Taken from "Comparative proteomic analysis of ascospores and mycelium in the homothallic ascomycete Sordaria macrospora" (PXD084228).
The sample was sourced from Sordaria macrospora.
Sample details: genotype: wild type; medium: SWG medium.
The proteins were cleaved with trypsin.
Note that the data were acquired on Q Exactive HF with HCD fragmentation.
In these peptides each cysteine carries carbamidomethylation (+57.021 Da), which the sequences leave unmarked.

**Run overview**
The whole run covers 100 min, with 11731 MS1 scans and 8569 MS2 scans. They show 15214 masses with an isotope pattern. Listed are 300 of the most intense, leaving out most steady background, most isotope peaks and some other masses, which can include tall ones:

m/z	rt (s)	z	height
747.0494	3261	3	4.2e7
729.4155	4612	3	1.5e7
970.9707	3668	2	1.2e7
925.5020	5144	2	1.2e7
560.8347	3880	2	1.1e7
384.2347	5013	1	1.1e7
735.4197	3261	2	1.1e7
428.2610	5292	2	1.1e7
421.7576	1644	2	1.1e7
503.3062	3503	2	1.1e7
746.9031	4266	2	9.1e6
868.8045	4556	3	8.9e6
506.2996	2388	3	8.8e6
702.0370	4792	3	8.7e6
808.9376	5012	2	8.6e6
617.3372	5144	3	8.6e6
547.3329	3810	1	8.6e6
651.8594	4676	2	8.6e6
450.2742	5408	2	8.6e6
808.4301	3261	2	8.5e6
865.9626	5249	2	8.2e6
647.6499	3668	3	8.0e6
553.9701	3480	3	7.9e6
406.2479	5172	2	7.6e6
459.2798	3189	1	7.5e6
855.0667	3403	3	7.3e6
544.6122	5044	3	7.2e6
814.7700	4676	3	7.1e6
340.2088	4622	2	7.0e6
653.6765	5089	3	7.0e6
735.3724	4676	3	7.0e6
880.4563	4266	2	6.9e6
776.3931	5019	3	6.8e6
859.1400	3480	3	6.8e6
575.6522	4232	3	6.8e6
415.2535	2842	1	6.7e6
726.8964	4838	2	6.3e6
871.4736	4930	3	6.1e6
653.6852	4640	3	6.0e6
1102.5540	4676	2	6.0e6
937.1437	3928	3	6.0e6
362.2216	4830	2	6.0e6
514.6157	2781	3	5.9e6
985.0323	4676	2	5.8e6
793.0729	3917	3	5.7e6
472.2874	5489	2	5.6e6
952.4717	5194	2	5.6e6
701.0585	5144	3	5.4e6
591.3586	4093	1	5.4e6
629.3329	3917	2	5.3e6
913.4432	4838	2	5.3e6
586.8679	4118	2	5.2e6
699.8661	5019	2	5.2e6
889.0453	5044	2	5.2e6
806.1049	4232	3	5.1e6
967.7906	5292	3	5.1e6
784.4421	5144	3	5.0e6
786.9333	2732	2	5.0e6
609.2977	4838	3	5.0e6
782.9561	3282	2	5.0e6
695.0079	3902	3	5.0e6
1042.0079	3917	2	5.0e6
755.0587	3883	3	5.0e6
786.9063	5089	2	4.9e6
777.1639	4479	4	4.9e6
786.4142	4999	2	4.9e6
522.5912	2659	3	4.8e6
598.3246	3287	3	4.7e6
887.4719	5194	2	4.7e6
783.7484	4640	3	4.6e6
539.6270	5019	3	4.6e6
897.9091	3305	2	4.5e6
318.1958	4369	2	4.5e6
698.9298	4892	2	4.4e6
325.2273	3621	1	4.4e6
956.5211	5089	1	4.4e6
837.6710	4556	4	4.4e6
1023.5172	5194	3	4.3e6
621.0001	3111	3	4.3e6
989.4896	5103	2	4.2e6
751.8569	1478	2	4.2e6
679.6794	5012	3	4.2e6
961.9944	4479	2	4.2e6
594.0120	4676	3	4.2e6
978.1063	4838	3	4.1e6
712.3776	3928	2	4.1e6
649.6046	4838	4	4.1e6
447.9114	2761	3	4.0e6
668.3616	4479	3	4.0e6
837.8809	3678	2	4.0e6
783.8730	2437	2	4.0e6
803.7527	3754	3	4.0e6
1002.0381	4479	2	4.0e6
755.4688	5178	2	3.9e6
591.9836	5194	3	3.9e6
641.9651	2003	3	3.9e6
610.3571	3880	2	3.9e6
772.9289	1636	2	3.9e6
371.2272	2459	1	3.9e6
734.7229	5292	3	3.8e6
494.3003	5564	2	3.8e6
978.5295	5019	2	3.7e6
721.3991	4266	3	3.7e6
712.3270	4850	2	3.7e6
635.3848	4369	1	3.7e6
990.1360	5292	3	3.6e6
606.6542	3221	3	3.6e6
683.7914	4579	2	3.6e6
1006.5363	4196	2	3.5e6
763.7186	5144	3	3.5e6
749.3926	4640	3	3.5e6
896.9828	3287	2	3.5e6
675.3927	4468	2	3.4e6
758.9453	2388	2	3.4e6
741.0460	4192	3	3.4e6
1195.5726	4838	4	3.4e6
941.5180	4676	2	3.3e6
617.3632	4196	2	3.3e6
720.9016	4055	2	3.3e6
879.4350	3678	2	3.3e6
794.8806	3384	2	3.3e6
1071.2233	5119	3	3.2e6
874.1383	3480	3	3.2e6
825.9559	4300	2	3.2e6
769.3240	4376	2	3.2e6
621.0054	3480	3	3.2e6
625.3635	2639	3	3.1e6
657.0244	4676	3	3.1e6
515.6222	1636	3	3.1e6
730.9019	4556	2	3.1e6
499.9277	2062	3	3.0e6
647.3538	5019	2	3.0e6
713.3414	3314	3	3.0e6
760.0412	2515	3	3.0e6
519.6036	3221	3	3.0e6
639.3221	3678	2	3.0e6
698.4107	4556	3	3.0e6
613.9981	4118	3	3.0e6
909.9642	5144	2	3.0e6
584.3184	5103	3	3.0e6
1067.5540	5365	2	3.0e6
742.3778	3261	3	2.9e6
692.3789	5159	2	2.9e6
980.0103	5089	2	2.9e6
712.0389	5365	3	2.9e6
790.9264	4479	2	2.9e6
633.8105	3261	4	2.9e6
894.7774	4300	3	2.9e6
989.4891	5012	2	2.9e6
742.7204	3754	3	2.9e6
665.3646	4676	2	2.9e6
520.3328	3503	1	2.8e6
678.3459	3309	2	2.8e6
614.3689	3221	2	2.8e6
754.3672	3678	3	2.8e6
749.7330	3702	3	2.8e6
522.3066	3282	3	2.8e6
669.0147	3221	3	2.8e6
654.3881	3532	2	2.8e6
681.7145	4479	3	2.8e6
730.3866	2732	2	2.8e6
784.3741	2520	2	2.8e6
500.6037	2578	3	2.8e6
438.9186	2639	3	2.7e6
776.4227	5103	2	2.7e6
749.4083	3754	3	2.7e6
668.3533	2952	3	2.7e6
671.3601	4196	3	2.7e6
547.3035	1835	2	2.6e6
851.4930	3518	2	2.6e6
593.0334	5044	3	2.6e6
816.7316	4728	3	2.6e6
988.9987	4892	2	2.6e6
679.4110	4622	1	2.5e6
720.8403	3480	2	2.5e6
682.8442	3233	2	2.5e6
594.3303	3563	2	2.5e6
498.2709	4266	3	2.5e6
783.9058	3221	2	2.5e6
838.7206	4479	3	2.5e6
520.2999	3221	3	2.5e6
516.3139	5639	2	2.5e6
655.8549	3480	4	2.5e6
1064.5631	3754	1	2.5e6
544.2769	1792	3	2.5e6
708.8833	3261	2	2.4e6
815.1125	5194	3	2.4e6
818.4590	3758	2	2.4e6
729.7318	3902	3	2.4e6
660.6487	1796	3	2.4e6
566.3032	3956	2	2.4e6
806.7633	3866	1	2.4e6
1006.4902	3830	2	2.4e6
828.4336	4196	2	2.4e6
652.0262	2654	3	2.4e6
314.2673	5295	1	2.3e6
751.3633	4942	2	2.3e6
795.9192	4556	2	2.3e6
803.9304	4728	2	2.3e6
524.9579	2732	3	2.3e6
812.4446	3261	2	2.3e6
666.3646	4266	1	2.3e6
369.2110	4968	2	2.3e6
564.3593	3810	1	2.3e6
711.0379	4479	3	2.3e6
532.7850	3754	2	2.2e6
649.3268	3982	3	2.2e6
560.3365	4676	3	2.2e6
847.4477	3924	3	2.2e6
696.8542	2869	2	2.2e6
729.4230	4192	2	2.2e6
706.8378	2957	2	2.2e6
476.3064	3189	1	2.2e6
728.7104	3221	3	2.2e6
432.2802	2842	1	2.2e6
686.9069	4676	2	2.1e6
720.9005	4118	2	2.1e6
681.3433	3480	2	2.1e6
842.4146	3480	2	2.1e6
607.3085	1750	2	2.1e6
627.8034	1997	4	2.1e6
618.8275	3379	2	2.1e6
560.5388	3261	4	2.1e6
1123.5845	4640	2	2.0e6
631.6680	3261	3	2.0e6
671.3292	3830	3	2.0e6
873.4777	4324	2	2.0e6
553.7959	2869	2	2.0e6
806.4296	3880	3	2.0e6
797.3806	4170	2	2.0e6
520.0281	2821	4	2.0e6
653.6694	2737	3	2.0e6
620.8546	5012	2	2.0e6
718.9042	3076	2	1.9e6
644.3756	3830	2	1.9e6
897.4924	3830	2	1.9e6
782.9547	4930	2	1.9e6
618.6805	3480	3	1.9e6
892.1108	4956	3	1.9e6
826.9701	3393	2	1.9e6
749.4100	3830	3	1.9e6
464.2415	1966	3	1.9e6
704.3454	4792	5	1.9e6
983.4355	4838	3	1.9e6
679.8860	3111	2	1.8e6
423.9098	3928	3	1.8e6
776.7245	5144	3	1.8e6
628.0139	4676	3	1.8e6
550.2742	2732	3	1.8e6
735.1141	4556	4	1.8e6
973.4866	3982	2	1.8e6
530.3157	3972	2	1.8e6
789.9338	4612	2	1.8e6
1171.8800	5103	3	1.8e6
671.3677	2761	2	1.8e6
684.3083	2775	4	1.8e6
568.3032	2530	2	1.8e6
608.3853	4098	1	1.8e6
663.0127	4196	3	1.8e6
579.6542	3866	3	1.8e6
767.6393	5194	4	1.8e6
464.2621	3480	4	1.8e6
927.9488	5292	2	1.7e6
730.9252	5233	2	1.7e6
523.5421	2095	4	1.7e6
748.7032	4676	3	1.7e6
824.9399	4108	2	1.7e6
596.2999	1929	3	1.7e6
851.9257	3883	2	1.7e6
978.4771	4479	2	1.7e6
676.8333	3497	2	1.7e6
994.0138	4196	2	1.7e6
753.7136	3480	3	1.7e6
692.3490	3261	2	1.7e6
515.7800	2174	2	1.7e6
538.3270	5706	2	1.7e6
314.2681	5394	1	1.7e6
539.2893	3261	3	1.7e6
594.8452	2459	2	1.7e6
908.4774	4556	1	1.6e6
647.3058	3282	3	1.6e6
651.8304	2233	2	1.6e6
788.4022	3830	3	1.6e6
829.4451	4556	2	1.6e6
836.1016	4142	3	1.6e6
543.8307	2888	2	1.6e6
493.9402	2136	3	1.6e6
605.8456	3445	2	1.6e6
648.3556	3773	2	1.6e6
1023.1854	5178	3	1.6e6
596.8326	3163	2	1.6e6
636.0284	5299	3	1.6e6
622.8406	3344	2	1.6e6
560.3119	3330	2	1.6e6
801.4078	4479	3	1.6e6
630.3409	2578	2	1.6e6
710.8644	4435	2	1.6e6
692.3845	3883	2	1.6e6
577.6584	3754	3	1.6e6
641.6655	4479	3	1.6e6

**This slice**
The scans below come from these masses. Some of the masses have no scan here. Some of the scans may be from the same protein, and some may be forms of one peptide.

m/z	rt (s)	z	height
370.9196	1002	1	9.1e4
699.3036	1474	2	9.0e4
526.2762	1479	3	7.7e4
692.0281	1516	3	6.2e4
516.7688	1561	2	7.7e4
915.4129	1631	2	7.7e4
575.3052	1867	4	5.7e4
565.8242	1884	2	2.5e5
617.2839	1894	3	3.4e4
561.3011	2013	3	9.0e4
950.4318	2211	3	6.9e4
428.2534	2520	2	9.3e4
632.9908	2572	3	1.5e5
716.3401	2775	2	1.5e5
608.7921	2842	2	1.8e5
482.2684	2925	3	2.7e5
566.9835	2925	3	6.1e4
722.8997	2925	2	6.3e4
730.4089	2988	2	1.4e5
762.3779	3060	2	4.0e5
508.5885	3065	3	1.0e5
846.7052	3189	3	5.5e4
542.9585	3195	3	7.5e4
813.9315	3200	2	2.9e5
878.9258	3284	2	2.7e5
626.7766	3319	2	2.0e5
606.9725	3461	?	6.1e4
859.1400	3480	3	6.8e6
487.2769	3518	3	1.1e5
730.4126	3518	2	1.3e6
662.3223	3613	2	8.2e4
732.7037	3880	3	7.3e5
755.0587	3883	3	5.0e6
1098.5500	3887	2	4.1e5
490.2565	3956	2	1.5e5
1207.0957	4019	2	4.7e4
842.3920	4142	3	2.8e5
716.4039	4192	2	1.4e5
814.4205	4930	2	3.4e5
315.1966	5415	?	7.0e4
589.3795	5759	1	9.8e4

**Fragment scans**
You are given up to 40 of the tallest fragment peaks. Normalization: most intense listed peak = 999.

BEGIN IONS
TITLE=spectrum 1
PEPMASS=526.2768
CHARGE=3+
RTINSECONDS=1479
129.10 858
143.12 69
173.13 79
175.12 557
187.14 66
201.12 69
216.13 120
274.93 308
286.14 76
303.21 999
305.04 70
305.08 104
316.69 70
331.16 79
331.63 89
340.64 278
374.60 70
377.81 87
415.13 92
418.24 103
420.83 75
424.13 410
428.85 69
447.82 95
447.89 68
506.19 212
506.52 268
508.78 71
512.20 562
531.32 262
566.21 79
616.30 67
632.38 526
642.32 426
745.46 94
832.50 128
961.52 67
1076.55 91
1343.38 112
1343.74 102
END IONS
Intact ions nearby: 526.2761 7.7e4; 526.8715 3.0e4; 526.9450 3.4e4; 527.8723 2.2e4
Leading candidate: SKDGIDESLTLDKR
Estimated confidence: 99%
Not ruled out: none in contention
Interpreted peaks: 175.12 = y1, 216.13 = b2, 286.14 = int. DGI, 303.21 = y2, 316.69 = y5 2+, 331.16 = b3, 418.24 = y3, 531.32 = y4, 616.30 = b6, 632.38 = y5, 745.46 = y6, 832.50 = y7, 961.52 = y8, 1076.55 = y9

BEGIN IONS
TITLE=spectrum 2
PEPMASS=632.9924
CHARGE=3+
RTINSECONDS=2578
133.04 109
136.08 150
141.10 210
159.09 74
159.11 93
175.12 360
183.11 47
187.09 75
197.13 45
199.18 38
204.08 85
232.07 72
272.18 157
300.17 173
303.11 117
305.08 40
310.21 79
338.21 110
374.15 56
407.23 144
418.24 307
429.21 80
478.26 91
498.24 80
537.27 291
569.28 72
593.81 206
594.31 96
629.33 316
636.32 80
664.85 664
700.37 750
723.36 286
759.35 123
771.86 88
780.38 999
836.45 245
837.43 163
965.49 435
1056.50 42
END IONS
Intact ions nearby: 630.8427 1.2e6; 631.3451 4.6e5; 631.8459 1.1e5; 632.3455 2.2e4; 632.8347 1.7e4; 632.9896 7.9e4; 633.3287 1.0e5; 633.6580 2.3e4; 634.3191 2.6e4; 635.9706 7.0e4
Leading candidate: [Gln->pyro-Glu]-QLICAAAIGTRPEDKDR
Estimated confidence: 99%
Not ruled out: none in contention
Interpreted peaks: 133.04 = imm(C(cam)), 175.12 = y1, 197.13 = a2, 204.08 = int. CA-CO, 232.07 = int. CA, 303.11 = int. CAA, 310.21 = a3, 338.21 = b3, 374.15 = int. CAAA, 418.24 = y3, 498.24 = b4, 537.27 = y9 2+, 569.28 = b5, 593.81 = y10 2+, 629.33 = y11 2+, 664.85 = y12 2+, 700.37 = y13 2+, 759.35 = y6, 780.38 = y14 2+, 1056.50 = y9-NH3

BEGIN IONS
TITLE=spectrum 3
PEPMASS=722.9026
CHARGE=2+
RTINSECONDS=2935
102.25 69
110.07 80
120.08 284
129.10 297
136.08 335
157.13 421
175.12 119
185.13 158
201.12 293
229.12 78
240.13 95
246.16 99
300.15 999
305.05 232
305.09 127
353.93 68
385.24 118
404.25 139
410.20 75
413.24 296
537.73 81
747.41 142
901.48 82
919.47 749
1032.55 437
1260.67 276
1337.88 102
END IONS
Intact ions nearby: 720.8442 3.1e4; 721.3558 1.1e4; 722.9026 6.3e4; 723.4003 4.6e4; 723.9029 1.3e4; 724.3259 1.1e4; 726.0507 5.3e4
Leading candidate: AIDILGDITEKEK
Estimated confidence: 99%
Not ruled out: none in contention
Interpreted peaks: 129.10 = y1-H2O, 157.13 = a2, 185.13 = b2, 201.12 = int. ID-CO, 229.12 = int. ID, 300.15 = b3, 385.24 = a4, 404.25 = y3, 413.24 = b4, 747.41 = y6, 919.47 = y8, 1032.55 = y9, 1260.67 = y11

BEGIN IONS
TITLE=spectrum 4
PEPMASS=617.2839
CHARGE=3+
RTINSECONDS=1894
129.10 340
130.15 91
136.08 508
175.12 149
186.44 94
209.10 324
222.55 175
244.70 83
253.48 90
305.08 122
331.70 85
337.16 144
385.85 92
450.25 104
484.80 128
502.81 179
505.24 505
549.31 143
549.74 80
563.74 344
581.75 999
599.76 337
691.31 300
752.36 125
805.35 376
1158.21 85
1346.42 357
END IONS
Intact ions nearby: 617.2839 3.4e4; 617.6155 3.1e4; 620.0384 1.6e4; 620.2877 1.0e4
Leading candidate: AHQLVM[Oxidation]EGYNWSQDR
Estimated confidence: 99%
Not ruled out: none in contention
Interpreted peaks: 136.08 = imm(Y), 175.12 = y1, 209.10 = b2, 337.16 = b3, 450.25 = b4, 505.24 = y4, 549.31 = b5, 691.31 = y5, 805.35 = y6

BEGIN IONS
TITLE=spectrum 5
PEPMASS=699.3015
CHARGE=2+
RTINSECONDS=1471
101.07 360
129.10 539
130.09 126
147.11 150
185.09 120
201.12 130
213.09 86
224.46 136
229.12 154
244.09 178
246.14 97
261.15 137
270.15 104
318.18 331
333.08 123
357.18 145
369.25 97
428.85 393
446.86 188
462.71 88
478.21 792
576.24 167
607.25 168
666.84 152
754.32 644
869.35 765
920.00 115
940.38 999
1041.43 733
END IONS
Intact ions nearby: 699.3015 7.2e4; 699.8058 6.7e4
Leading candidate: LDQTADFECGNK
Estimated confidence: 99%
Not ruled out: none in contention
Interpreted peaks: 101.07 = imm(Q), 129.10 = y1-H2O, 130.09 = y1-NH3, 147.11 = y1, 201.12 = a2, 229.12 = b2, 244.09 = int. DQ, 261.15 = y2, 318.18 = y3, 357.18 = b3, 478.21 = y4, 576.24 = y10-H2O 2+, 607.25 = y5, 754.32 = y6, 869.35 = y7, 940.38 = y8, 1041.43 = y9

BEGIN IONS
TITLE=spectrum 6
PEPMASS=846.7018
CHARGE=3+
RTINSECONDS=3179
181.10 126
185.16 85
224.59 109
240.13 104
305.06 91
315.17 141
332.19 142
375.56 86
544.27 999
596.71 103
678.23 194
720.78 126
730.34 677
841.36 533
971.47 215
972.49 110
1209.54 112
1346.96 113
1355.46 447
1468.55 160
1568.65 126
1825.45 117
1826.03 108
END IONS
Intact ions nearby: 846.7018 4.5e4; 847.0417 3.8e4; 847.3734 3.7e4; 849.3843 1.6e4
Leading candidate: YCGNSYHGWDDLVLQGEPDQGK
Estimated confidence: 90%
Not ruled out: none in contention
Interpreted peaks: 315.17 = y3-NH3, 332.19 = y3, 544.27 = y5, 678.23 = b11 2+, 730.34 = y7, 841.36 = y8-NH3, 971.47 = y9, 1355.46 = b11, 1468.55 = b12

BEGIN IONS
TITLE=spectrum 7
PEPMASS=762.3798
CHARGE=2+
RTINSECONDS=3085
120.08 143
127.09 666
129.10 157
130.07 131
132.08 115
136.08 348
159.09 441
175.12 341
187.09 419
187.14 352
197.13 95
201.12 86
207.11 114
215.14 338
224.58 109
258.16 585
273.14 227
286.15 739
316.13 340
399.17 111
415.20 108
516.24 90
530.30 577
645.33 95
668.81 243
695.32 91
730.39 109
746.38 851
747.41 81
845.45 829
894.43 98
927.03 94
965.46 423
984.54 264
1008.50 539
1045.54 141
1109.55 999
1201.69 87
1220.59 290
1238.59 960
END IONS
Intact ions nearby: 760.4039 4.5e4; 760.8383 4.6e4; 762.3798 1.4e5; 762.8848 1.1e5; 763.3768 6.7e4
Leading candidate: VWETYVTDNLQR
Estimated confidence: 99%
Not ruled out: none in contention
Interpreted peaks: 136.08 = imm(Y), 159.09 = imm(W), 175.12 = y1, 201.12 = int. VT, 258.16 = a2, 286.15 = b2, 316.13 = int. WE, 415.20 = b3, 516.24 = b4, 530.30 = y4, 645.33 = y5, 746.38 = y6, 845.45 = y7, 1008.50 = y8, 1109.55 = y9, 1220.59 = y10-H2O, 1238.59 = y10

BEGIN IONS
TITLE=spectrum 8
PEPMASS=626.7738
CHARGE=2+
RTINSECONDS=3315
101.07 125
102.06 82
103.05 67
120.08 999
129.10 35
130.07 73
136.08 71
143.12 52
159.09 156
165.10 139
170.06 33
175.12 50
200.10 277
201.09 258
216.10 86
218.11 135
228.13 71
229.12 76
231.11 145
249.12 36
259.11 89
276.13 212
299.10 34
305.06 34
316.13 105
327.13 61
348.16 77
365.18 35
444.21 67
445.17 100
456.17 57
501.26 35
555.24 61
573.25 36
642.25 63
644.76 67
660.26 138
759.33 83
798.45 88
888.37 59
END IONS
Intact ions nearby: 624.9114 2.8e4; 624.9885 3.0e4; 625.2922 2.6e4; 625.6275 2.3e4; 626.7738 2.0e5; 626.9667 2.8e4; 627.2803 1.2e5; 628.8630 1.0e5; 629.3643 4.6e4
Leading candidate: WEESGAVEFQA
Estimated confidence: 99%
Not ruled out: none in contention
Interpreted peaks: 101.07 = imm(Q), 102.06 = imm(E), 120.08 = imm(F), 159.09 = imm(W), 200.10 = y2-H2O, 201.09 = y2-NH3, 218.11 = y2, 228.13 = int. GAV, 229.12 = int. VE, 276.13 = int. FQ, 316.13 = b2, 348.16 = y3-NH3, 365.18 = y3, 445.17 = b3, 642.25 = b6-H2O, 660.26 = b6, 759.33 = b7, 888.37 = b8

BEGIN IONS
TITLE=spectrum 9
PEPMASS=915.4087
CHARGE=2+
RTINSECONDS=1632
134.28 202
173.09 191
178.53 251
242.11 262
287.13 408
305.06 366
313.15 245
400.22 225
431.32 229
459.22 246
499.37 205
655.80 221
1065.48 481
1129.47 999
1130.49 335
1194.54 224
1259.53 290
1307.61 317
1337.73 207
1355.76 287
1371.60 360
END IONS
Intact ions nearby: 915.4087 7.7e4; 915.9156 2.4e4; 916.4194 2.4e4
Leading candidate: TASAQLEGGVNM[Oxidation]ESYEK
Estimated confidence: 60%
Not ruled out: none in contention
Interpreted peaks: 173.09 = b2, 242.11 = b3-H2O, 287.13 = int. SAQ, 313.15 = b4-H2O, 400.22 = int. SAQL, 459.22 = b5, 1065.48 = y10-CH4SO, 1129.47 = y10, 1307.61 = y12-CH4SO, 1371.60 = y12

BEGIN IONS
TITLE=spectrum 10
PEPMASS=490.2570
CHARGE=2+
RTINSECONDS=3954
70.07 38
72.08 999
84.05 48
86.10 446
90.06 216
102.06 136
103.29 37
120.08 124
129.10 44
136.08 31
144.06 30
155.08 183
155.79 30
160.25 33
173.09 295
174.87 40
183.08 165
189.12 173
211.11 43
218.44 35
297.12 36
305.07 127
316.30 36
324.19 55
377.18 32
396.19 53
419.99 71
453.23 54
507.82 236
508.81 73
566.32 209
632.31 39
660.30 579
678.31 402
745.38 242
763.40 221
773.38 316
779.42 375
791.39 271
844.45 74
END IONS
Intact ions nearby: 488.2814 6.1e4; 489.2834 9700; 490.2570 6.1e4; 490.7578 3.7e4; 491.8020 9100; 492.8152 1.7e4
Leading candidate: EAGGVIELVA with a sodium ion in place of a proton (+21.982 Da); the site is not settled
Estimated confidence: 90%
Not ruled out: none in contention
Interpreted peaks: 72.08 = imm(V), 84.05 = imm(E-H2O), 86.10 = imm(L/I), 90.06 = y1, 102.06 = a1, 173.09 = a2, 183.08 = b2-H2O, 189.12 = y2, 297.12 = b4-H2O, 396.19 = b5-H2O, 453.23 = y4, 566.32 = y5, 660.30 = b7-H2O, 678.31 = b7, 763.40 = a8, 773.38 = b8-H2O, 779.42 = y8, 791.39 = b8

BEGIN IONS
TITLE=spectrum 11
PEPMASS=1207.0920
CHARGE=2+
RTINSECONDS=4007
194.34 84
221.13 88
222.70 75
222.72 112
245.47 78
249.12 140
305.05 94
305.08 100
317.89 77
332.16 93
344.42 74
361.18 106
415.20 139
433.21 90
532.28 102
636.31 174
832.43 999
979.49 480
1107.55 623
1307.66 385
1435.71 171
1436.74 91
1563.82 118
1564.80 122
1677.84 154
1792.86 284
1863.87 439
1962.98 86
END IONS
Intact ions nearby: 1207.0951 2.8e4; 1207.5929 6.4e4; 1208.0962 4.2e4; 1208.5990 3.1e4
Leading candidate: TFTTVADNQQTVQFPVFQGER
Estimated confidence: 99%
Not ruled out: none in contention
Interpreted peaks: 221.13 = a2, 249.12 = b2, 332.16 = b3-H2O, 361.18 = y3, 433.21 = b4-H2O, 532.28 = b5-H2O, 636.31 = y5, 832.43 = y7, 979.49 = y8, 1107.55 = y9, 1307.66 = y11, 1435.71 = y12, 1677.84 = y14, 1792.86 = y15, 1863.87 = y16, 1962.98 = y17

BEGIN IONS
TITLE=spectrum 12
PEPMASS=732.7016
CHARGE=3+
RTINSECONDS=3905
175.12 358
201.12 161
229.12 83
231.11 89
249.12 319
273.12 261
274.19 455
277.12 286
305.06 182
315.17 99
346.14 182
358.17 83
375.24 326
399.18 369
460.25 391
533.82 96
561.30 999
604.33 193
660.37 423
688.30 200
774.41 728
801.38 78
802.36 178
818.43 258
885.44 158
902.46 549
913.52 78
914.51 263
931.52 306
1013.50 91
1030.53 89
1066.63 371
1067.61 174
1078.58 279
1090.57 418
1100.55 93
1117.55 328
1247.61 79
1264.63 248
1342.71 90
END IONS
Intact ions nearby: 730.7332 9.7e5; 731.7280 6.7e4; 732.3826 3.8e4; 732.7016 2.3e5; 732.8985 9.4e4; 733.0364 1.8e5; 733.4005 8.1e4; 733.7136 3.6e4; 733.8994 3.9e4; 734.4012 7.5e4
Leading candidate: EFVENSIIFSQQNVTGEVR
Estimated confidence: 99%
Not ruled out: none in contention
Interpreted peaks: 175.12 = y1, 201.12 = int. SI, 229.12 = int. VE, 249.12 = a2, 274.19 = y2, 277.12 = b2, 315.17 = int. NSI, 358.17 = b3-H2O, 460.25 = y4, 561.30 = y5, 660.37 = y6, 688.30 = b6-H2O, 774.41 = y7, 801.38 = b7-H2O, 802.36 = b7-NH3, 885.44 = y8-NH3, 902.46 = y8, 1013.50 = y9-NH3, 1030.53 = y9, 1117.55 = y10, 1247.61 = y11-NH3, 1264.63 = y11

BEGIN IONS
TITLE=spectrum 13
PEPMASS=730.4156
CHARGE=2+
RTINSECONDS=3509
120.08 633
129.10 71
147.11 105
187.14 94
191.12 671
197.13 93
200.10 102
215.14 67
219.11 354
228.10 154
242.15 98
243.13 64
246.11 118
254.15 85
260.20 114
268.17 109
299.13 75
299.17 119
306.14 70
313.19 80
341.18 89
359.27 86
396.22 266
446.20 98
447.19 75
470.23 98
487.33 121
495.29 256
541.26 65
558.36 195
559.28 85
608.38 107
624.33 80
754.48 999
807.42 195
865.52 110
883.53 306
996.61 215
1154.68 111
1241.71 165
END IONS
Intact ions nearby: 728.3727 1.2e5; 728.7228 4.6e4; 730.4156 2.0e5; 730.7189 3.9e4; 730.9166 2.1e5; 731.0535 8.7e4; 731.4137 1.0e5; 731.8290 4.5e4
Leading candidate: AFSGTLEPVAQVLK
Estimated confidence: 99%
Not ruled out: none in contention
Interpreted peaks: 120.08 = imm(F), 129.10 = y1-H2O, 147.11 = y1, 187.14 = int. TL-CO, 191.12 = a2, 197.13 = int. PV, 200.10 = int. AQ, 215.14 = int. TL, 219.11 = b2, 228.10 = int. SGT-H2O, 243.13 = int. LE, 246.11 = int. SGT, 260.20 = y2, 268.17 = int. PVA, 299.17 = int. VAQ, 306.14 = b3, 359.27 = y3, 396.22 = int. PVAQ, 446.20 = b5-H2O, 487.33 = y4, 495.29 = int. PVAQV, 558.36 = y5, 559.28 = b6-H2O, 608.38 = int. PVAQVL, 754.48 = y7, 865.52 = y8-H2O, 883.53 = y8, 996.61 = y9, 1154.68 = y11, 1241.71 = y12

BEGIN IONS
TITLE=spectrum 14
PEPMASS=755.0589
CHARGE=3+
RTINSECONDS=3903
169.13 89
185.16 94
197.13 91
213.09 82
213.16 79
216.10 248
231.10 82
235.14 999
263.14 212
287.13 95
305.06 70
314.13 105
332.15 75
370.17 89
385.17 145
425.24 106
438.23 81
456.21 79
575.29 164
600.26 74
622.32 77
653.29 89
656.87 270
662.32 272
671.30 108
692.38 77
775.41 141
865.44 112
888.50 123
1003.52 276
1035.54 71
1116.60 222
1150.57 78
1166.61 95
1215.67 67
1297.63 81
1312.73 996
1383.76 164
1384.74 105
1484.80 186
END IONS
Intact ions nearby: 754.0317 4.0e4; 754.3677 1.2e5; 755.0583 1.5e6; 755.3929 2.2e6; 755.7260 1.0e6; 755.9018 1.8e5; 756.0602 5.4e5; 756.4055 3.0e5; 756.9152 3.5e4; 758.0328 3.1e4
Leading candidate: YVSGAATETAPVIDLLSHGYAK
Estimated confidence: 99%
Not ruled out: none in contention
Interpreted peaks: 169.13 = int. PV-CO, 185.16 = int. VI-CO, 197.13 = int. PV, 213.09 = int. TE-H2O, 213.16 = int. VI, 216.10 = int. SGA, 231.10 = int. TE, 235.14 = a2, 263.14 = b2, 287.13 = int. SGAA, 314.13 = int. TET-H2O, 332.15 = int. TET, 425.24 = int. PVID, 438.23 = y4, 575.29 = y5, 656.87 = y12 2+, 662.32 = y6, 692.38 = y13 2+, 775.41 = y7, 888.50 = y8, 1003.52 = y9, 1116.60 = y10, 1215.67 = y11, 1312.73 = y12, 1383.76 = y13, 1484.80 = y14

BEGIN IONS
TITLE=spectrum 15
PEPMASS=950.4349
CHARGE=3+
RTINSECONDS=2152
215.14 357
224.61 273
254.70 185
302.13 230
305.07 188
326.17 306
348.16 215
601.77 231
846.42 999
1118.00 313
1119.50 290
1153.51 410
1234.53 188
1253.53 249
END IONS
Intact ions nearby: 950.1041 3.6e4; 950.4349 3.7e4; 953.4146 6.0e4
Leading candidate: EITAEASDNADAGKLEN[Deamidated]GSEPSLEDSAK
Estimated confidence: 55%
Not ruled out: none in contention
Interpreted peaks: 215.14 = a2, 302.13 = int. TAE, 326.17 = b3-H2O, 846.42 = y8, 1118.00 = y22 2+, 1119.50 = y11, 1153.51 = y23 2+, 1234.53 = y12, 1253.53 = y25 2+

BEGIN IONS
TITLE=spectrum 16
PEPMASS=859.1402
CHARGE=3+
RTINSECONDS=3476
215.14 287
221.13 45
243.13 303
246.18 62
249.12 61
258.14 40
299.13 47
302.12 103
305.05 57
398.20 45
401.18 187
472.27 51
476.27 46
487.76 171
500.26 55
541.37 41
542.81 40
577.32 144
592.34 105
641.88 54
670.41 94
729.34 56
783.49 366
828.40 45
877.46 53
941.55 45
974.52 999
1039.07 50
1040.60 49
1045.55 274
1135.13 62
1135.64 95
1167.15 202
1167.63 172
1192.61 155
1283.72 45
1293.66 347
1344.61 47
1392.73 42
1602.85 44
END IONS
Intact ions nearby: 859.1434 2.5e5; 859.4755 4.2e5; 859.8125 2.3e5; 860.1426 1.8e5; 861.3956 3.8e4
Leading candidate: no reliable match

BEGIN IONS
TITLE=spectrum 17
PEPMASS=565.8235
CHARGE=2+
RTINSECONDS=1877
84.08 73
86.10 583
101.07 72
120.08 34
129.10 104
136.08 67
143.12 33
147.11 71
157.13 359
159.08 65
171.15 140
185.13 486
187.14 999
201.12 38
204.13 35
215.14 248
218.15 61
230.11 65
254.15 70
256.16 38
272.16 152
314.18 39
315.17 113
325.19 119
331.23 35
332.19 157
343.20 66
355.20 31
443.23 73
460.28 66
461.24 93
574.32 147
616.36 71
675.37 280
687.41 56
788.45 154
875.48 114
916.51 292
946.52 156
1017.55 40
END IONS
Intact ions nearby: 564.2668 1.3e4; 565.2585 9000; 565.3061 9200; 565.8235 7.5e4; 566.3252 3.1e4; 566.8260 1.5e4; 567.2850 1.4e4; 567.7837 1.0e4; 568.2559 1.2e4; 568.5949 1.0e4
Leading candidate: LAASITLEQGK
Estimated confidence: 99%
Not ruled out: none in contention
Interpreted peaks: 84.08 = imm(K-NH3), 86.10 = imm(L/I), 101.07 = imm(Q), 129.10 = y1-H2O, 147.11 = y1, 157.13 = a2, 159.08 = int. AS, 185.13 = b2, 187.14 = int. IT-CO, 201.12 = int. SI, 204.13 = y2, 215.14 = int. IT, 230.11 = int. AAS, 254.15 = int. ASI-H2O, 256.16 = b3, 272.16 = int. ASI, 314.18 = y3-H2O, 315.17 = y3-NH3, 325.19 = b4-H2O, 332.19 = y3, 343.20 = b4, 443.23 = y4-H2O, 461.24 = y4, 574.32 = y5, 675.37 = y6, 788.45 = y7, 875.48 = y8, 946.52 = y9, 1017.55 = y10

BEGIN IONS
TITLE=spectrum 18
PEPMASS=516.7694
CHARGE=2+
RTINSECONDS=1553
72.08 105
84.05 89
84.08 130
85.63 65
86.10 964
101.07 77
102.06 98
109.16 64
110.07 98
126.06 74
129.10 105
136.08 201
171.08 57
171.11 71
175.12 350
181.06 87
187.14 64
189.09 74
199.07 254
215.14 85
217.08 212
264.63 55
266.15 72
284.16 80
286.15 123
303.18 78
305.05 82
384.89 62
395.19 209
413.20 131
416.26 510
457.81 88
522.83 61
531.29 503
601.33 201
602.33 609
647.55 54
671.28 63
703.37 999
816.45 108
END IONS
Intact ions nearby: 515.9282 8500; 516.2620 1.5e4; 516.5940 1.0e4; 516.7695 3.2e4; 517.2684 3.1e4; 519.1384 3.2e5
Leading candidate: ESITADIQR
Estimated confidence: 99%
Not ruled out: none in contention
Interpreted peaks: 84.05 = imm(E-H2O), 86.10 = imm(L/I), 101.07 = imm(Q), 102.06 = a1, 175.12 = y1, 187.14 = int. IT-CO, 189.09 = a2, 199.07 = b2-H2O, 215.14 = int. IT, 217.08 = b2, 266.15 = y4 2+, 286.15 = y2-NH3, 303.18 = y2, 413.20 = b4-H2O, 416.26 = y3, 531.29 = y4, 602.33 = y5, 703.37 = y6, 816.45 = y7

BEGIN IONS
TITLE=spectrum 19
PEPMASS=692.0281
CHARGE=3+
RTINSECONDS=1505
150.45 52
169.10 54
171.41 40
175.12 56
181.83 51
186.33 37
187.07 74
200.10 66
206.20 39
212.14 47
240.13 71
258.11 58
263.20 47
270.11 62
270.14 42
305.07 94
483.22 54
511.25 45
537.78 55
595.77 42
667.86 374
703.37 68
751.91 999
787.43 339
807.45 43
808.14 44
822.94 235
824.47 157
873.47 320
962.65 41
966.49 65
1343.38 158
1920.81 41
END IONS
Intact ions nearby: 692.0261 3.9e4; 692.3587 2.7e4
Leading candidate: AAGETAAPAPAAAAEPVAERPR
Estimated confidence: 90%
Not ruled out: none in contention
Interpreted peaks: 169.10 = int. AP, 175.12 = y1, 187.07 = int. GE, 200.10 = b3, 240.13 = int. AAP, 258.11 = int. AGE, 483.22 = b6-H2O, 511.25 = int. PAAAAE, 667.86 = y13 2+, 703.37 = y14 2+, 751.91 = y15 2+, 787.43 = y16 2+, 807.45 = y7-NH3, 822.94 = y17 2+, 824.47 = y7, 873.47 = y18 2+, 966.49 = y20 2+

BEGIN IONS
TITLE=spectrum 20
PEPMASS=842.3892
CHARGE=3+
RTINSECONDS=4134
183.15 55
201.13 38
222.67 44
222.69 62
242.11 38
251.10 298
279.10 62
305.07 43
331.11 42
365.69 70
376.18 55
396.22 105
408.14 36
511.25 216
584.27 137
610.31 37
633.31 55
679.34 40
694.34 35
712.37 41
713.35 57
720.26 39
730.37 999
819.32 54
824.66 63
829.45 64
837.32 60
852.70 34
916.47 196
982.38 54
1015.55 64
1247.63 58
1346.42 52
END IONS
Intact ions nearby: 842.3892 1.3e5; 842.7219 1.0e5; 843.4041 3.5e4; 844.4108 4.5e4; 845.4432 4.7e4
Leading candidate: DYEGTGDVYPLGQDVSVPGSLNDK
Estimated confidence: 90%
Not ruled out: none in contention
Interpreted peaks: 242.11 = int. PGS, 251.10 = a2, 279.10 = b2, 365.69 = y7 2+, 376.18 = y3, 408.14 = b3, 511.25 = int. PLGQD, 584.27 = int. PGSLND, 633.31 = y6, 712.37 = y7-H2O, 713.35 = y7-NH3, 720.26 = b7-H2O, 730.37 = y7, 819.32 = b8-H2O, 829.45 = y8, 837.32 = b8, 916.47 = y9, 982.38 = b9-H2O, 1015.55 = y10

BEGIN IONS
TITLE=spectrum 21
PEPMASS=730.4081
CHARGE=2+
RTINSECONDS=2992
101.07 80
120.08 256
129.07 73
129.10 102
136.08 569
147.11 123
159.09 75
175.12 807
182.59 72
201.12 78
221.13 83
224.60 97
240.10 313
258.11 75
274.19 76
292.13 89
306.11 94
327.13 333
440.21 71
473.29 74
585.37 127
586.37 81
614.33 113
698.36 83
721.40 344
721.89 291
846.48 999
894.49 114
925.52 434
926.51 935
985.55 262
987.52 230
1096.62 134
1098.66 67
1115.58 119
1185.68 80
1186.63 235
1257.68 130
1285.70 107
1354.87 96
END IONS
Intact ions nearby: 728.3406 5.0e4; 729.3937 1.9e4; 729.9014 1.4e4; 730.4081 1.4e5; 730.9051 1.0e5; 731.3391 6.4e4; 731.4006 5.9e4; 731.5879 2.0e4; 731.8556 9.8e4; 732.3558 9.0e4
Leading candidate: [Acetyl]-SQSLRPYLQAVR
Estimated confidence: 99%
Not ruled out: none in contention
Interpreted peaks: 101.07 = imm(Q), 136.08 = imm(Y), 175.12 = y1, 201.12 = int. SL, 240.10 = b2-H2O, 258.11 = b2, 274.19 = y2, 327.13 = b3-H2O, 440.21 = b4-H2O, 586.37 = y5, 614.33 = b5, 721.40 = precursor-H2O 2+, 721.89 = precursor-NH3 2+, 846.48 = y7, 985.55 = y8-NH3, 987.52 = b8, 1098.66 = y9-NH3, 1115.58 = b9, 1185.68 = y10-NH3, 1186.63 = b10, 1285.70 = b11

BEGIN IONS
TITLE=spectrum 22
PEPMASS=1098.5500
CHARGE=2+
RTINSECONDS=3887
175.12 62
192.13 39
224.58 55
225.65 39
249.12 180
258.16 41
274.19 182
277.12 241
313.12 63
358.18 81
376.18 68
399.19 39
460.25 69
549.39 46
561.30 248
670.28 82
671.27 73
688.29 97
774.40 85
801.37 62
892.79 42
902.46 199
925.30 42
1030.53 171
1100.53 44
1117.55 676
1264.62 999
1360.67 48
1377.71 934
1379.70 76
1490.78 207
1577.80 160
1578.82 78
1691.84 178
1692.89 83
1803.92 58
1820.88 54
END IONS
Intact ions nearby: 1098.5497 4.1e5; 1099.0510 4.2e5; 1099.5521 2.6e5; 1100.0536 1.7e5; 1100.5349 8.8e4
The same neutral mass as scan 12, in a different charge state and at about the same time. Shared peaks include that scan's y2, y4, y5, y7, y8, y9, y10 and y11.
Leading candidate: EFVENSIIFSQQNVTGEVR
Estimated confidence: 99%
Not ruled out: none in contention
Interpreted peaks: 175.12 = y1, 249.12 = a2, 274.19 = y2, 277.12 = b2, 358.18 = b3-H2O, 376.18 = b3, 460.25 = y4, 561.30 = y5, 688.29 = b6-H2O, 774.40 = y7, 801.37 = b7-H2O, 902.46 = y8, 1030.53 = y9, 1100.53 = y10-NH3, 1117.55 = y10, 1264.62 = y11, 1360.67 = y12-NH3, 1377.71 = y12, 1490.78 = y13, 1577.80 = y14, 1691.84 = y15, 1803.92 = y16-NH3, 1820.88 = y16

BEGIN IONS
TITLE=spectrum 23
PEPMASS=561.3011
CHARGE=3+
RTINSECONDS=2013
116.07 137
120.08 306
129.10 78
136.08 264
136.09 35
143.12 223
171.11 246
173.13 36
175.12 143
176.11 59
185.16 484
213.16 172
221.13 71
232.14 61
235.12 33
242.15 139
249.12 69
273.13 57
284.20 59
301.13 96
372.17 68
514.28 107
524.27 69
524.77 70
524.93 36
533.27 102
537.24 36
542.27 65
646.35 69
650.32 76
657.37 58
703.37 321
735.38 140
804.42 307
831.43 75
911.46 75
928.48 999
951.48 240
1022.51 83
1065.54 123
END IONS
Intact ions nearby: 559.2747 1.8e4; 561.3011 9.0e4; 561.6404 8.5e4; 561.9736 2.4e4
Leading candidate: VIAVAYHPSNNELVR
Estimated confidence: 99%
Not ruled out: none in contention
Interpreted peaks: 136.08 = imm(Y), 143.12 = int. AV-CO, 171.11 = int. AV, 175.12 = y1, 185.16 = a2, 213.16 = b2, 235.12 = int. HP, 242.15 = int. AVA, 273.13 = int. YH-CO, 284.20 = b3, 301.13 = int. YH, 372.17 = int. AYH, 524.27 = y9-H2O 2+, 524.77 = y9-H2O 2+ isotope, 533.27 = y9 2+, 650.32 = y11 2+, 735.38 = y13 2+, 831.43 = y7, 911.46 = y8-NH3, 928.48 = y8, 1065.54 = y9

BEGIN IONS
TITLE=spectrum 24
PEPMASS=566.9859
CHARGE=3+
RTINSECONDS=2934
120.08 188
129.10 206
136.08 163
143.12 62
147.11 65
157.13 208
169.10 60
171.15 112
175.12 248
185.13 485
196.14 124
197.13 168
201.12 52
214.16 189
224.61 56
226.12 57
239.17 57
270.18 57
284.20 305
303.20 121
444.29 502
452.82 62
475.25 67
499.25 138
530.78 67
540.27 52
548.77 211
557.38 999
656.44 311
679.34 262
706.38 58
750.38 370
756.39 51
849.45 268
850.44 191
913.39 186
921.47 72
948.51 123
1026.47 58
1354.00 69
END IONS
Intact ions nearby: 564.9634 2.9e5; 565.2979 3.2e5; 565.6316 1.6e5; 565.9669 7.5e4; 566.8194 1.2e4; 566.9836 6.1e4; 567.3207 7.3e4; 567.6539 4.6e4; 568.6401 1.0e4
Leading candidate: QLSEDKDNLVIGLVR
Estimated confidence: 90%
Not ruled out: none in contention
Interpreted peaks: 175.12 = y1, 214.16 = a2, 270.18 = int. VIG, 284.20 = int. IGL, 444.29 = y4, 557.38 = y5, 656.44 = y6, 913.39 = b8-NH3, 1026.47 = b9-NH3

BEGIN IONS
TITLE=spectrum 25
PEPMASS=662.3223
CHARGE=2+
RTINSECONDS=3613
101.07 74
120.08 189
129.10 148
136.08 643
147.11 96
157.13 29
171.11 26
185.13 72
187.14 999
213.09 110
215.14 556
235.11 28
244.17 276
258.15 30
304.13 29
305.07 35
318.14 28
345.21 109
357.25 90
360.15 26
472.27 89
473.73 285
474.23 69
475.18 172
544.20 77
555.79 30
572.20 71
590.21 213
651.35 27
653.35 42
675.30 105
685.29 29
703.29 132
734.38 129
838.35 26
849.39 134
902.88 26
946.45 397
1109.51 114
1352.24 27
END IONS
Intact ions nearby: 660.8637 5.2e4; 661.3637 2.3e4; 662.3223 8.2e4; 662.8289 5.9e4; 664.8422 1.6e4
Leading candidate: TLYPDFDDLPK
Estimated confidence: 99%
Not ruled out: none in contention
Interpreted peaks: 120.08 = imm(F), 129.10 = y1-H2O, 136.08 = imm(Y), 147.11 = y1, 187.14 = a2, 213.09 = int. PD, 215.14 = b2, 244.17 = y2, 357.25 = y3, 360.15 = int. PDF, 472.27 = y4, 473.73 = y8 2+, 475.18 = int. PDFD, 590.21 = int. PDFDD, 703.29 = int. PDFDDL, 734.38 = y6, 849.39 = y7, 946.45 = y8, 1109.51 = y9

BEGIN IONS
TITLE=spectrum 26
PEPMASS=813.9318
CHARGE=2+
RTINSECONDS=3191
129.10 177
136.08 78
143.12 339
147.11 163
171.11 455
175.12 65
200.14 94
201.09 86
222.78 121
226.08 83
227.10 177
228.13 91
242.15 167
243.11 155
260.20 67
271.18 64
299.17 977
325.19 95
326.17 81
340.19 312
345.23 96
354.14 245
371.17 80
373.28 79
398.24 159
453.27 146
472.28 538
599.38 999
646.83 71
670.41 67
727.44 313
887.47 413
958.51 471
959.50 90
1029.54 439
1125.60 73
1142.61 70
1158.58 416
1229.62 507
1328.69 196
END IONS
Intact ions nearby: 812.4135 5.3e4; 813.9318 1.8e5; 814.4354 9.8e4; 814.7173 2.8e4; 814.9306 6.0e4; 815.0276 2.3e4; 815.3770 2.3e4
Leading candidate: GLQVAEAACGAPELLK
Estimated confidence: 99%
Not ruled out: none in contention
Interpreted peaks: 129.10 = y1-H2O, 143.12 = a2, 147.11 = y1, 171.11 = b2, 200.14 = int. QV-CO, 201.09 = int. AE, 227.10 = int. PE, 228.13 = int. QV, 242.15 = int. LQ, 260.20 = y2, 271.18 = a3, 299.17 = b3, 340.19 = int. PEL, 373.28 = y3, 398.24 = b4, 453.27 = int. PELL, 599.38 = y5, 670.41 = y6, 727.44 = y7, 887.47 = y8, 958.51 = y9, 1029.54 = y10, 1158.58 = y11, 1229.62 = y12, 1328.69 = y13

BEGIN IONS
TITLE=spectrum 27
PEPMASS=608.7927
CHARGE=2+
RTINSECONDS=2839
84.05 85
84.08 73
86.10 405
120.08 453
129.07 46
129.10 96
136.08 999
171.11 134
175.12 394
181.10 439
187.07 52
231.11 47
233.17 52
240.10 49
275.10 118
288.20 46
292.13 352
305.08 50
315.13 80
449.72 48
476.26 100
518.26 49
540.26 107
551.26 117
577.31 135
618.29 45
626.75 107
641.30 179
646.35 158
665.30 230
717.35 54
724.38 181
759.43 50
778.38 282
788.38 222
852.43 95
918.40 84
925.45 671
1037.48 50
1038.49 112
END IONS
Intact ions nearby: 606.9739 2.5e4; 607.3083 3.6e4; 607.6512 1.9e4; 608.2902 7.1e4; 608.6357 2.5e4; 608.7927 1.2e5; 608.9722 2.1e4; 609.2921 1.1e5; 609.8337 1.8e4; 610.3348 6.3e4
Leading candidate: YQFLNNFDR
Estimated confidence: 99%
Not ruled out: none in contention
Interpreted peaks: 84.05 = imm(Q-NH3), 86.10 = imm(L/I), 120.08 = imm(F), 136.08 = imm(Y), 175.12 = y1, 275.10 = b2-NH3, 292.13 = b2, 518.26 = y8-H2O 2+, 551.26 = y4, 665.30 = y5, 778.38 = y6, 925.45 = y7

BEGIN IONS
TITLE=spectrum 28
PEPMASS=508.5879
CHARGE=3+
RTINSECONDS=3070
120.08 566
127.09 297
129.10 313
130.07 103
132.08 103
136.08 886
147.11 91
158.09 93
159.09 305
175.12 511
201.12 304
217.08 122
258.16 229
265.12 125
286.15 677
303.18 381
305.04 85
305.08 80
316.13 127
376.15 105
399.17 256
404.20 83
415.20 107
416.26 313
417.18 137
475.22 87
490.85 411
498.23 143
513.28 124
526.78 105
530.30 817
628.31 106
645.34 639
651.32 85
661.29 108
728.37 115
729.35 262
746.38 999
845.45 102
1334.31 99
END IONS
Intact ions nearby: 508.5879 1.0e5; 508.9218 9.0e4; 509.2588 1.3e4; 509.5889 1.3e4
Same neutral mass as scan 7, in a different charge state and at about the same time. Recurring here: that scan's b2, b3, y1, y4, y5, y6 and y7.
Leading candidate: VWETYVTDNLQR
Estimated confidence: 99%
Not ruled out: none in contention
Interpreted peaks: 136.08 = imm(Y), 158.09 = y1-NH3, 159.09 = imm(W), 175.12 = y1, 201.12 = int. VT, 217.08 = int. TD, 258.16 = a2, 265.12 = int. TY, 286.15 = b2, 303.18 = y2, 316.13 = int. WE, 399.17 = int. WET-H2O, 415.20 = b3, 416.26 = y3, 417.18 = int. WET, 498.23 = b4-H2O, 513.28 = y4-NH3, 530.30 = y4, 628.31 = y5-NH3, 645.34 = y5, 661.29 = b5-H2O, 728.37 = y6-H2O, 729.35 = y6-NH3, 746.38 = y6, 845.45 = y7

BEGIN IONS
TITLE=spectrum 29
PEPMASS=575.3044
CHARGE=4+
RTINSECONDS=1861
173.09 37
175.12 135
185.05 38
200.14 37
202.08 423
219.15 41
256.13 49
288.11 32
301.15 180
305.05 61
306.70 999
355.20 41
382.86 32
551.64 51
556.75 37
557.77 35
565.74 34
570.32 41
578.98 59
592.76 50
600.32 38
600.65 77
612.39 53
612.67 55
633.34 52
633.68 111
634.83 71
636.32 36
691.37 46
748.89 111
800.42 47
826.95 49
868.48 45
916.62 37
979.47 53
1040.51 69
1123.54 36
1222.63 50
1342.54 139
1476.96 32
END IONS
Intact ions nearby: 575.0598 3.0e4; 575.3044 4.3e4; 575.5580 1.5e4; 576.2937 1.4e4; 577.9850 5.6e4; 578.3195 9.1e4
Leading candidate: SNVVVM[Oxidation]AATNRPN[Deamidated]SIDPALRR
Estimated confidence: 70%
Not ruled out: SNVVVM[Oxidation]AATN[Deamidated]RPNSIDPALRR [10%]
Interpreted peaks, assuming the first: 173.09 = int. AT, 175.12 = y1, 185.05 = b2-NH3, 202.08 = b2, 301.15 = b3, 306.70 = y5 2+, 551.64 = y15 3+, 570.32 = y10 2+, 600.65 = y16 3+, 612.39 = y5, 633.68 = y17 3+, 826.95 = y15 2+

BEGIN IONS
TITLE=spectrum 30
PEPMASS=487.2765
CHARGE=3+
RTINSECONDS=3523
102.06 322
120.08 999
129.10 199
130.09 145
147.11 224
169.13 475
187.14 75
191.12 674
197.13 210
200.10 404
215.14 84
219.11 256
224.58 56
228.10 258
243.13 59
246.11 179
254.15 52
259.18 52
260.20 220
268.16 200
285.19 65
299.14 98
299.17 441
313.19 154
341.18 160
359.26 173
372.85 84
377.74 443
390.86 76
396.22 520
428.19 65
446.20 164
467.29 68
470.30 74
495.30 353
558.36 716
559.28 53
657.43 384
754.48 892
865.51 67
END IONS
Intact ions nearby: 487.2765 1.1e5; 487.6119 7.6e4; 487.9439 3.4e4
Same neutral mass as scan 13, in a different charge state and at about the same time. Recurring here: scan 13's b2, y1, y2, y3, y5 and y7.
Leading candidate: AFSGTLEPVAQVLK
Estimated confidence: 99%
Not ruled out: none in contention
Interpreted peaks: 102.06 = imm(E), 120.08 = imm(F), 129.10 = y1-H2O, 130.09 = y1-NH3, 147.11 = y1, 169.13 = int. PV-CO, 187.14 = int. TL-CO, 191.12 = a2, 197.13 = int. PV, 200.10 = int. AQ, 215.14 = int. TL, 219.11 = b2, 228.10 = int. SGT-H2O, 243.13 = int. LE, 246.11 = int. SGT, 260.20 = y2, 268.16 = int. PVA, 299.17 = int. VAQ, 359.26 = y3, 377.74 = y7 2+, 396.22 = int. PVAQ, 446.20 = b5-H2O, 470.30 = y4-NH3, 558.36 = y5, 559.28 = b6-H2O, 657.43 = y6, 754.48 = y7, 865.51 = y8-H2O

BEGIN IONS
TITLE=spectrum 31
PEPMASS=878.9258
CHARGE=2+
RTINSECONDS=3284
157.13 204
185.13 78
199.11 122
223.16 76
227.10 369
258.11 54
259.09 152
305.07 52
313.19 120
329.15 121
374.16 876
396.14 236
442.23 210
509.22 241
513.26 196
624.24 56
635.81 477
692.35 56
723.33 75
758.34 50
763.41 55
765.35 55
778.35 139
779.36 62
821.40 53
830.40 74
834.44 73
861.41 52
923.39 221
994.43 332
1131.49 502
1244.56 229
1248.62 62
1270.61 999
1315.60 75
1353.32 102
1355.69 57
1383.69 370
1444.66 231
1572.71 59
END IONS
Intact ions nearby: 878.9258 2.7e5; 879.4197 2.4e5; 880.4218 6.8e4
Leading candidate: AIQEAIHAGEIDIPEE + a sodium ion in place of a proton (+21.982 Da) (site open)
Estimated confidence: 90%
Not ruled out: none in contention
Interpreted peaks: 157.13 = a2, 185.13 = b2, 199.11 = int. PE-CO, 227.10 = int. PE, 258.11 = int. QE, 259.09 = y2-H2O, 313.19 = b3, 329.15 = int. QEA, 374.16 = y3, 442.23 = b4, 513.26 = b5, 624.24 = y5, 635.81 = b12 2+, 692.35 = b13 2+, 763.41 = b7, 778.35 = y14-NH3 2+, 834.44 = b8, 923.39 = y8, 994.43 = y9, 1131.49 = y10, 1244.56 = y11, 1270.61 = b12, 1315.60 = y12, 1355.69 = a13, 1383.69 = b13, 1444.66 = y13, 1572.71 = y14

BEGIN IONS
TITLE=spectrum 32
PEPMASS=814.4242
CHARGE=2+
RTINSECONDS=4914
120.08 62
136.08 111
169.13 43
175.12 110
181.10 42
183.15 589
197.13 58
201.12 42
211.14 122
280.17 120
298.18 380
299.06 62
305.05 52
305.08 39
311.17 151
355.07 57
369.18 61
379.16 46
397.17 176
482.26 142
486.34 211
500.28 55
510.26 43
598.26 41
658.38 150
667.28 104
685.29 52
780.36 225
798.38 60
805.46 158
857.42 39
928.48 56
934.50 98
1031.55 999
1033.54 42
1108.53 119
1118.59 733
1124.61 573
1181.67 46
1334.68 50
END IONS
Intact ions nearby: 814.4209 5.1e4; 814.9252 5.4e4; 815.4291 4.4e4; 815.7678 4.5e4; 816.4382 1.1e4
Leading candidate: [Gln->pyro-Glu]-QSTPISPEFGDLVVR
Estimated confidence: 99%
Not ruled out: none in contention
Interpreted peaks: 120.08 = imm(F), 175.12 = y1, 183.15 = int. PI-CO, 201.12 = int. IS, 211.14 = int. PI, 280.17 = int. PIS-H2O, 298.18 = int. PIS, 369.18 = a4, 379.16 = b4-H2O, 397.17 = b4, 482.26 = a5, 486.34 = y4, 510.26 = b5, 658.38 = y6, 805.46 = y7, 934.50 = y8, 1031.55 = y9, 1118.59 = y10

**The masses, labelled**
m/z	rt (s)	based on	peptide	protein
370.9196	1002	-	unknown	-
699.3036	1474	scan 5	LDQTADFECGNK	acl2
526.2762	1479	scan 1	SKDGIDESLTLDKR	Aminopeptidase (A0A8S8ZP02)
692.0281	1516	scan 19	AAGETAAPAPAAAAEPVAERPR	TIF32
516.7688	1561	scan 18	ESITADIQR	CDC48 protein (A0A8S8ZNS3)
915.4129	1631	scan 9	TASAQLEGGVNM[Oxidation]ESYEK (uncertain)	Inosine-5'-monophosphate dehydrogenase (A0A8S8ZTT4), if the peptide is right
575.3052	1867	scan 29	SNVVVM[Oxidation]AATNRPN[Deamidated]SIDPALRR (uncertain)	CDC48 protein (A0A8S8ZNS3), if the peptide is right
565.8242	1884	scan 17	LAASITLEQGK	methylmalonate-semialdehyde dehydrogenase (CoA acylating) (A0A8S8ZY10)
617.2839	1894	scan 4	AHQLVM[Oxidation]EGYNWSQDR	Serine/threonine-protein phosphatase (A0A8S9A0V7)
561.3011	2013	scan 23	VIAVAYHPSNNELVR	40S ribosomal protein S8 (A0A8S8ZEW7)
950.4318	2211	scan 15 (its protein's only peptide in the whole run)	EITAEASDNADAGKLEN[Deamidated]GSEPSLEDSAK (uncertain)	ACT domain-containing protein (A0A8S8ZRP7), if the peptide is right (rests on one peptide)
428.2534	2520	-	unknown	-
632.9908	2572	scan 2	[Gln->pyro-Glu]-QLICAAAIGTRPEDKDR	Inosine-5'-monophosphate dehydrogenase (A0A8S8ZTT4)
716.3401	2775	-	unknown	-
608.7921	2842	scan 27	YQFLNNFDR	1,4-alpha-glucan-branching enzyme (A0A8S8ZS78)
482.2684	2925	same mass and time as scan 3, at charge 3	AIDILGDITEKEK	Malate dehydrogenase (A0A8S8ZPP0)
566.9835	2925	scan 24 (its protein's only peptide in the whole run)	QLSEDKDNLVIGLVR	Short chain dehydrogenase (A0A8S8ZXZ9) (rests on one peptide)
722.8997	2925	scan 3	AIDILGDITEKEK	Malate dehydrogenase (A0A8S8ZPP0)
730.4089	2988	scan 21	[Acetyl]-SQSLRPYLQAVR	Actin-related protein 2/3 complex subunit 4 (A0A8S8ZJX5)
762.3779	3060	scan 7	VWETYVTDNLQR	Aminopeptidase (A0A8S8ZP02)
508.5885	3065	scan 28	VWETYVTDNLQR	Aminopeptidase (A0A8S8ZP02)
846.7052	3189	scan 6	YCGNSYHGWDDLVLQGEPDQGK	Rieske domain-containing protein (A0A8S9A1D5)
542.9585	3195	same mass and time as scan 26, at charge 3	GLQVAEAACGAPELLK	methylmalonate-semialdehyde dehydrogenase (CoA acylating) (A0A8S8ZY10)
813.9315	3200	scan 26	GLQVAEAACGAPELLK	methylmalonate-semialdehyde dehydrogenase (CoA acylating) (A0A8S8ZY10)
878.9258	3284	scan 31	AIQEAIHAGEIDIPEE plus a sodium ion in place of a proton (+21.982 Da), site not determined	60S ribosomal protein L12 (A0A8S8ZKE5)
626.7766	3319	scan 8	WEESGAVEFQA	acl2
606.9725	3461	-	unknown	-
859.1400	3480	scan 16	unknown	-
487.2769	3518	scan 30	AFSGTLEPVAQVLK	non-chaperonin molecular chaperone ATPase (A0A8S8ZGD3)
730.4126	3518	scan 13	AFSGTLEPVAQVLK	non-chaperonin molecular chaperone ATPase (A0A8S8ZGD3)
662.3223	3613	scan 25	TLYPDFDDLPK	Cyclase (A0A8S9A343)
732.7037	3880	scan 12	EFVENSIIFSQQNVTGEVR	Argininosuccinate synthase (A0A8S9A3T6)
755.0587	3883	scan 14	YVSGAATETAPVIDLLSHGYAK	Large ribosomal subunit protein uL15 (A0A8S9A377)
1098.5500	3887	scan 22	EFVENSIIFSQQNVTGEVR	Argininosuccinate synthase (A0A8S9A3T6)
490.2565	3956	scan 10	EAGGVIELVA + a sodium ion in place of a proton (+21.982 Da) (site open)	Large ribosomal subunit protein uL15 (A0A8S9A377)
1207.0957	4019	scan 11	TFTTVADNQQTVQFPVFQGER	non-chaperonin molecular chaperone ATPase (A0A8S8ZGD3)
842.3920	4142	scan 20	DYEGTGDVYPLGQDVSVPGSLNDK	app
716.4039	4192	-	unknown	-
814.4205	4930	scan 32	[Gln->pyro-Glu]-QSTPISPEFGDLVVR	Aspartate-semialdehyde dehydrogenase (A0A8S8ZET6)
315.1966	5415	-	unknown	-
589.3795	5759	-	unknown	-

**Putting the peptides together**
- Scans 1, 7 and 28: 2 peptides of Aminopeptidase (SMACR_00380, A0A8S8ZP02). These scans cover residues 456-467 and 607-620 of its 972 residues.
- Scans 5 and 8: 2 peptides of ATP citrate synthase (acl2, A0A8S8ZNP2). These scans cover residues 248-259 and 477-487 of its 487 residues.
- Scans 10 and 14: 2 peptides of Large ribosomal subunit protein uL15 (SMACR_02651, A0A8S9A377). These scans cover residues 90-111 and 140-149 of its 149 residues.
- Scans 11, 13 and 30: 2 peptides of non-chaperonin molecular chaperone ATPase (SMACR_04972, A0A8S8ZGD3). These scans cover residues 398-411 and 517-537 of its 699 residues.
- Scans 17 and 26: 2 peptides of methylmalonate-semialdehyde dehydrogenase (CoA acylating) (SMACR_04851, A0A8S8ZY10). These scans cover residues 170-180 and 192-207 of its 586 residues.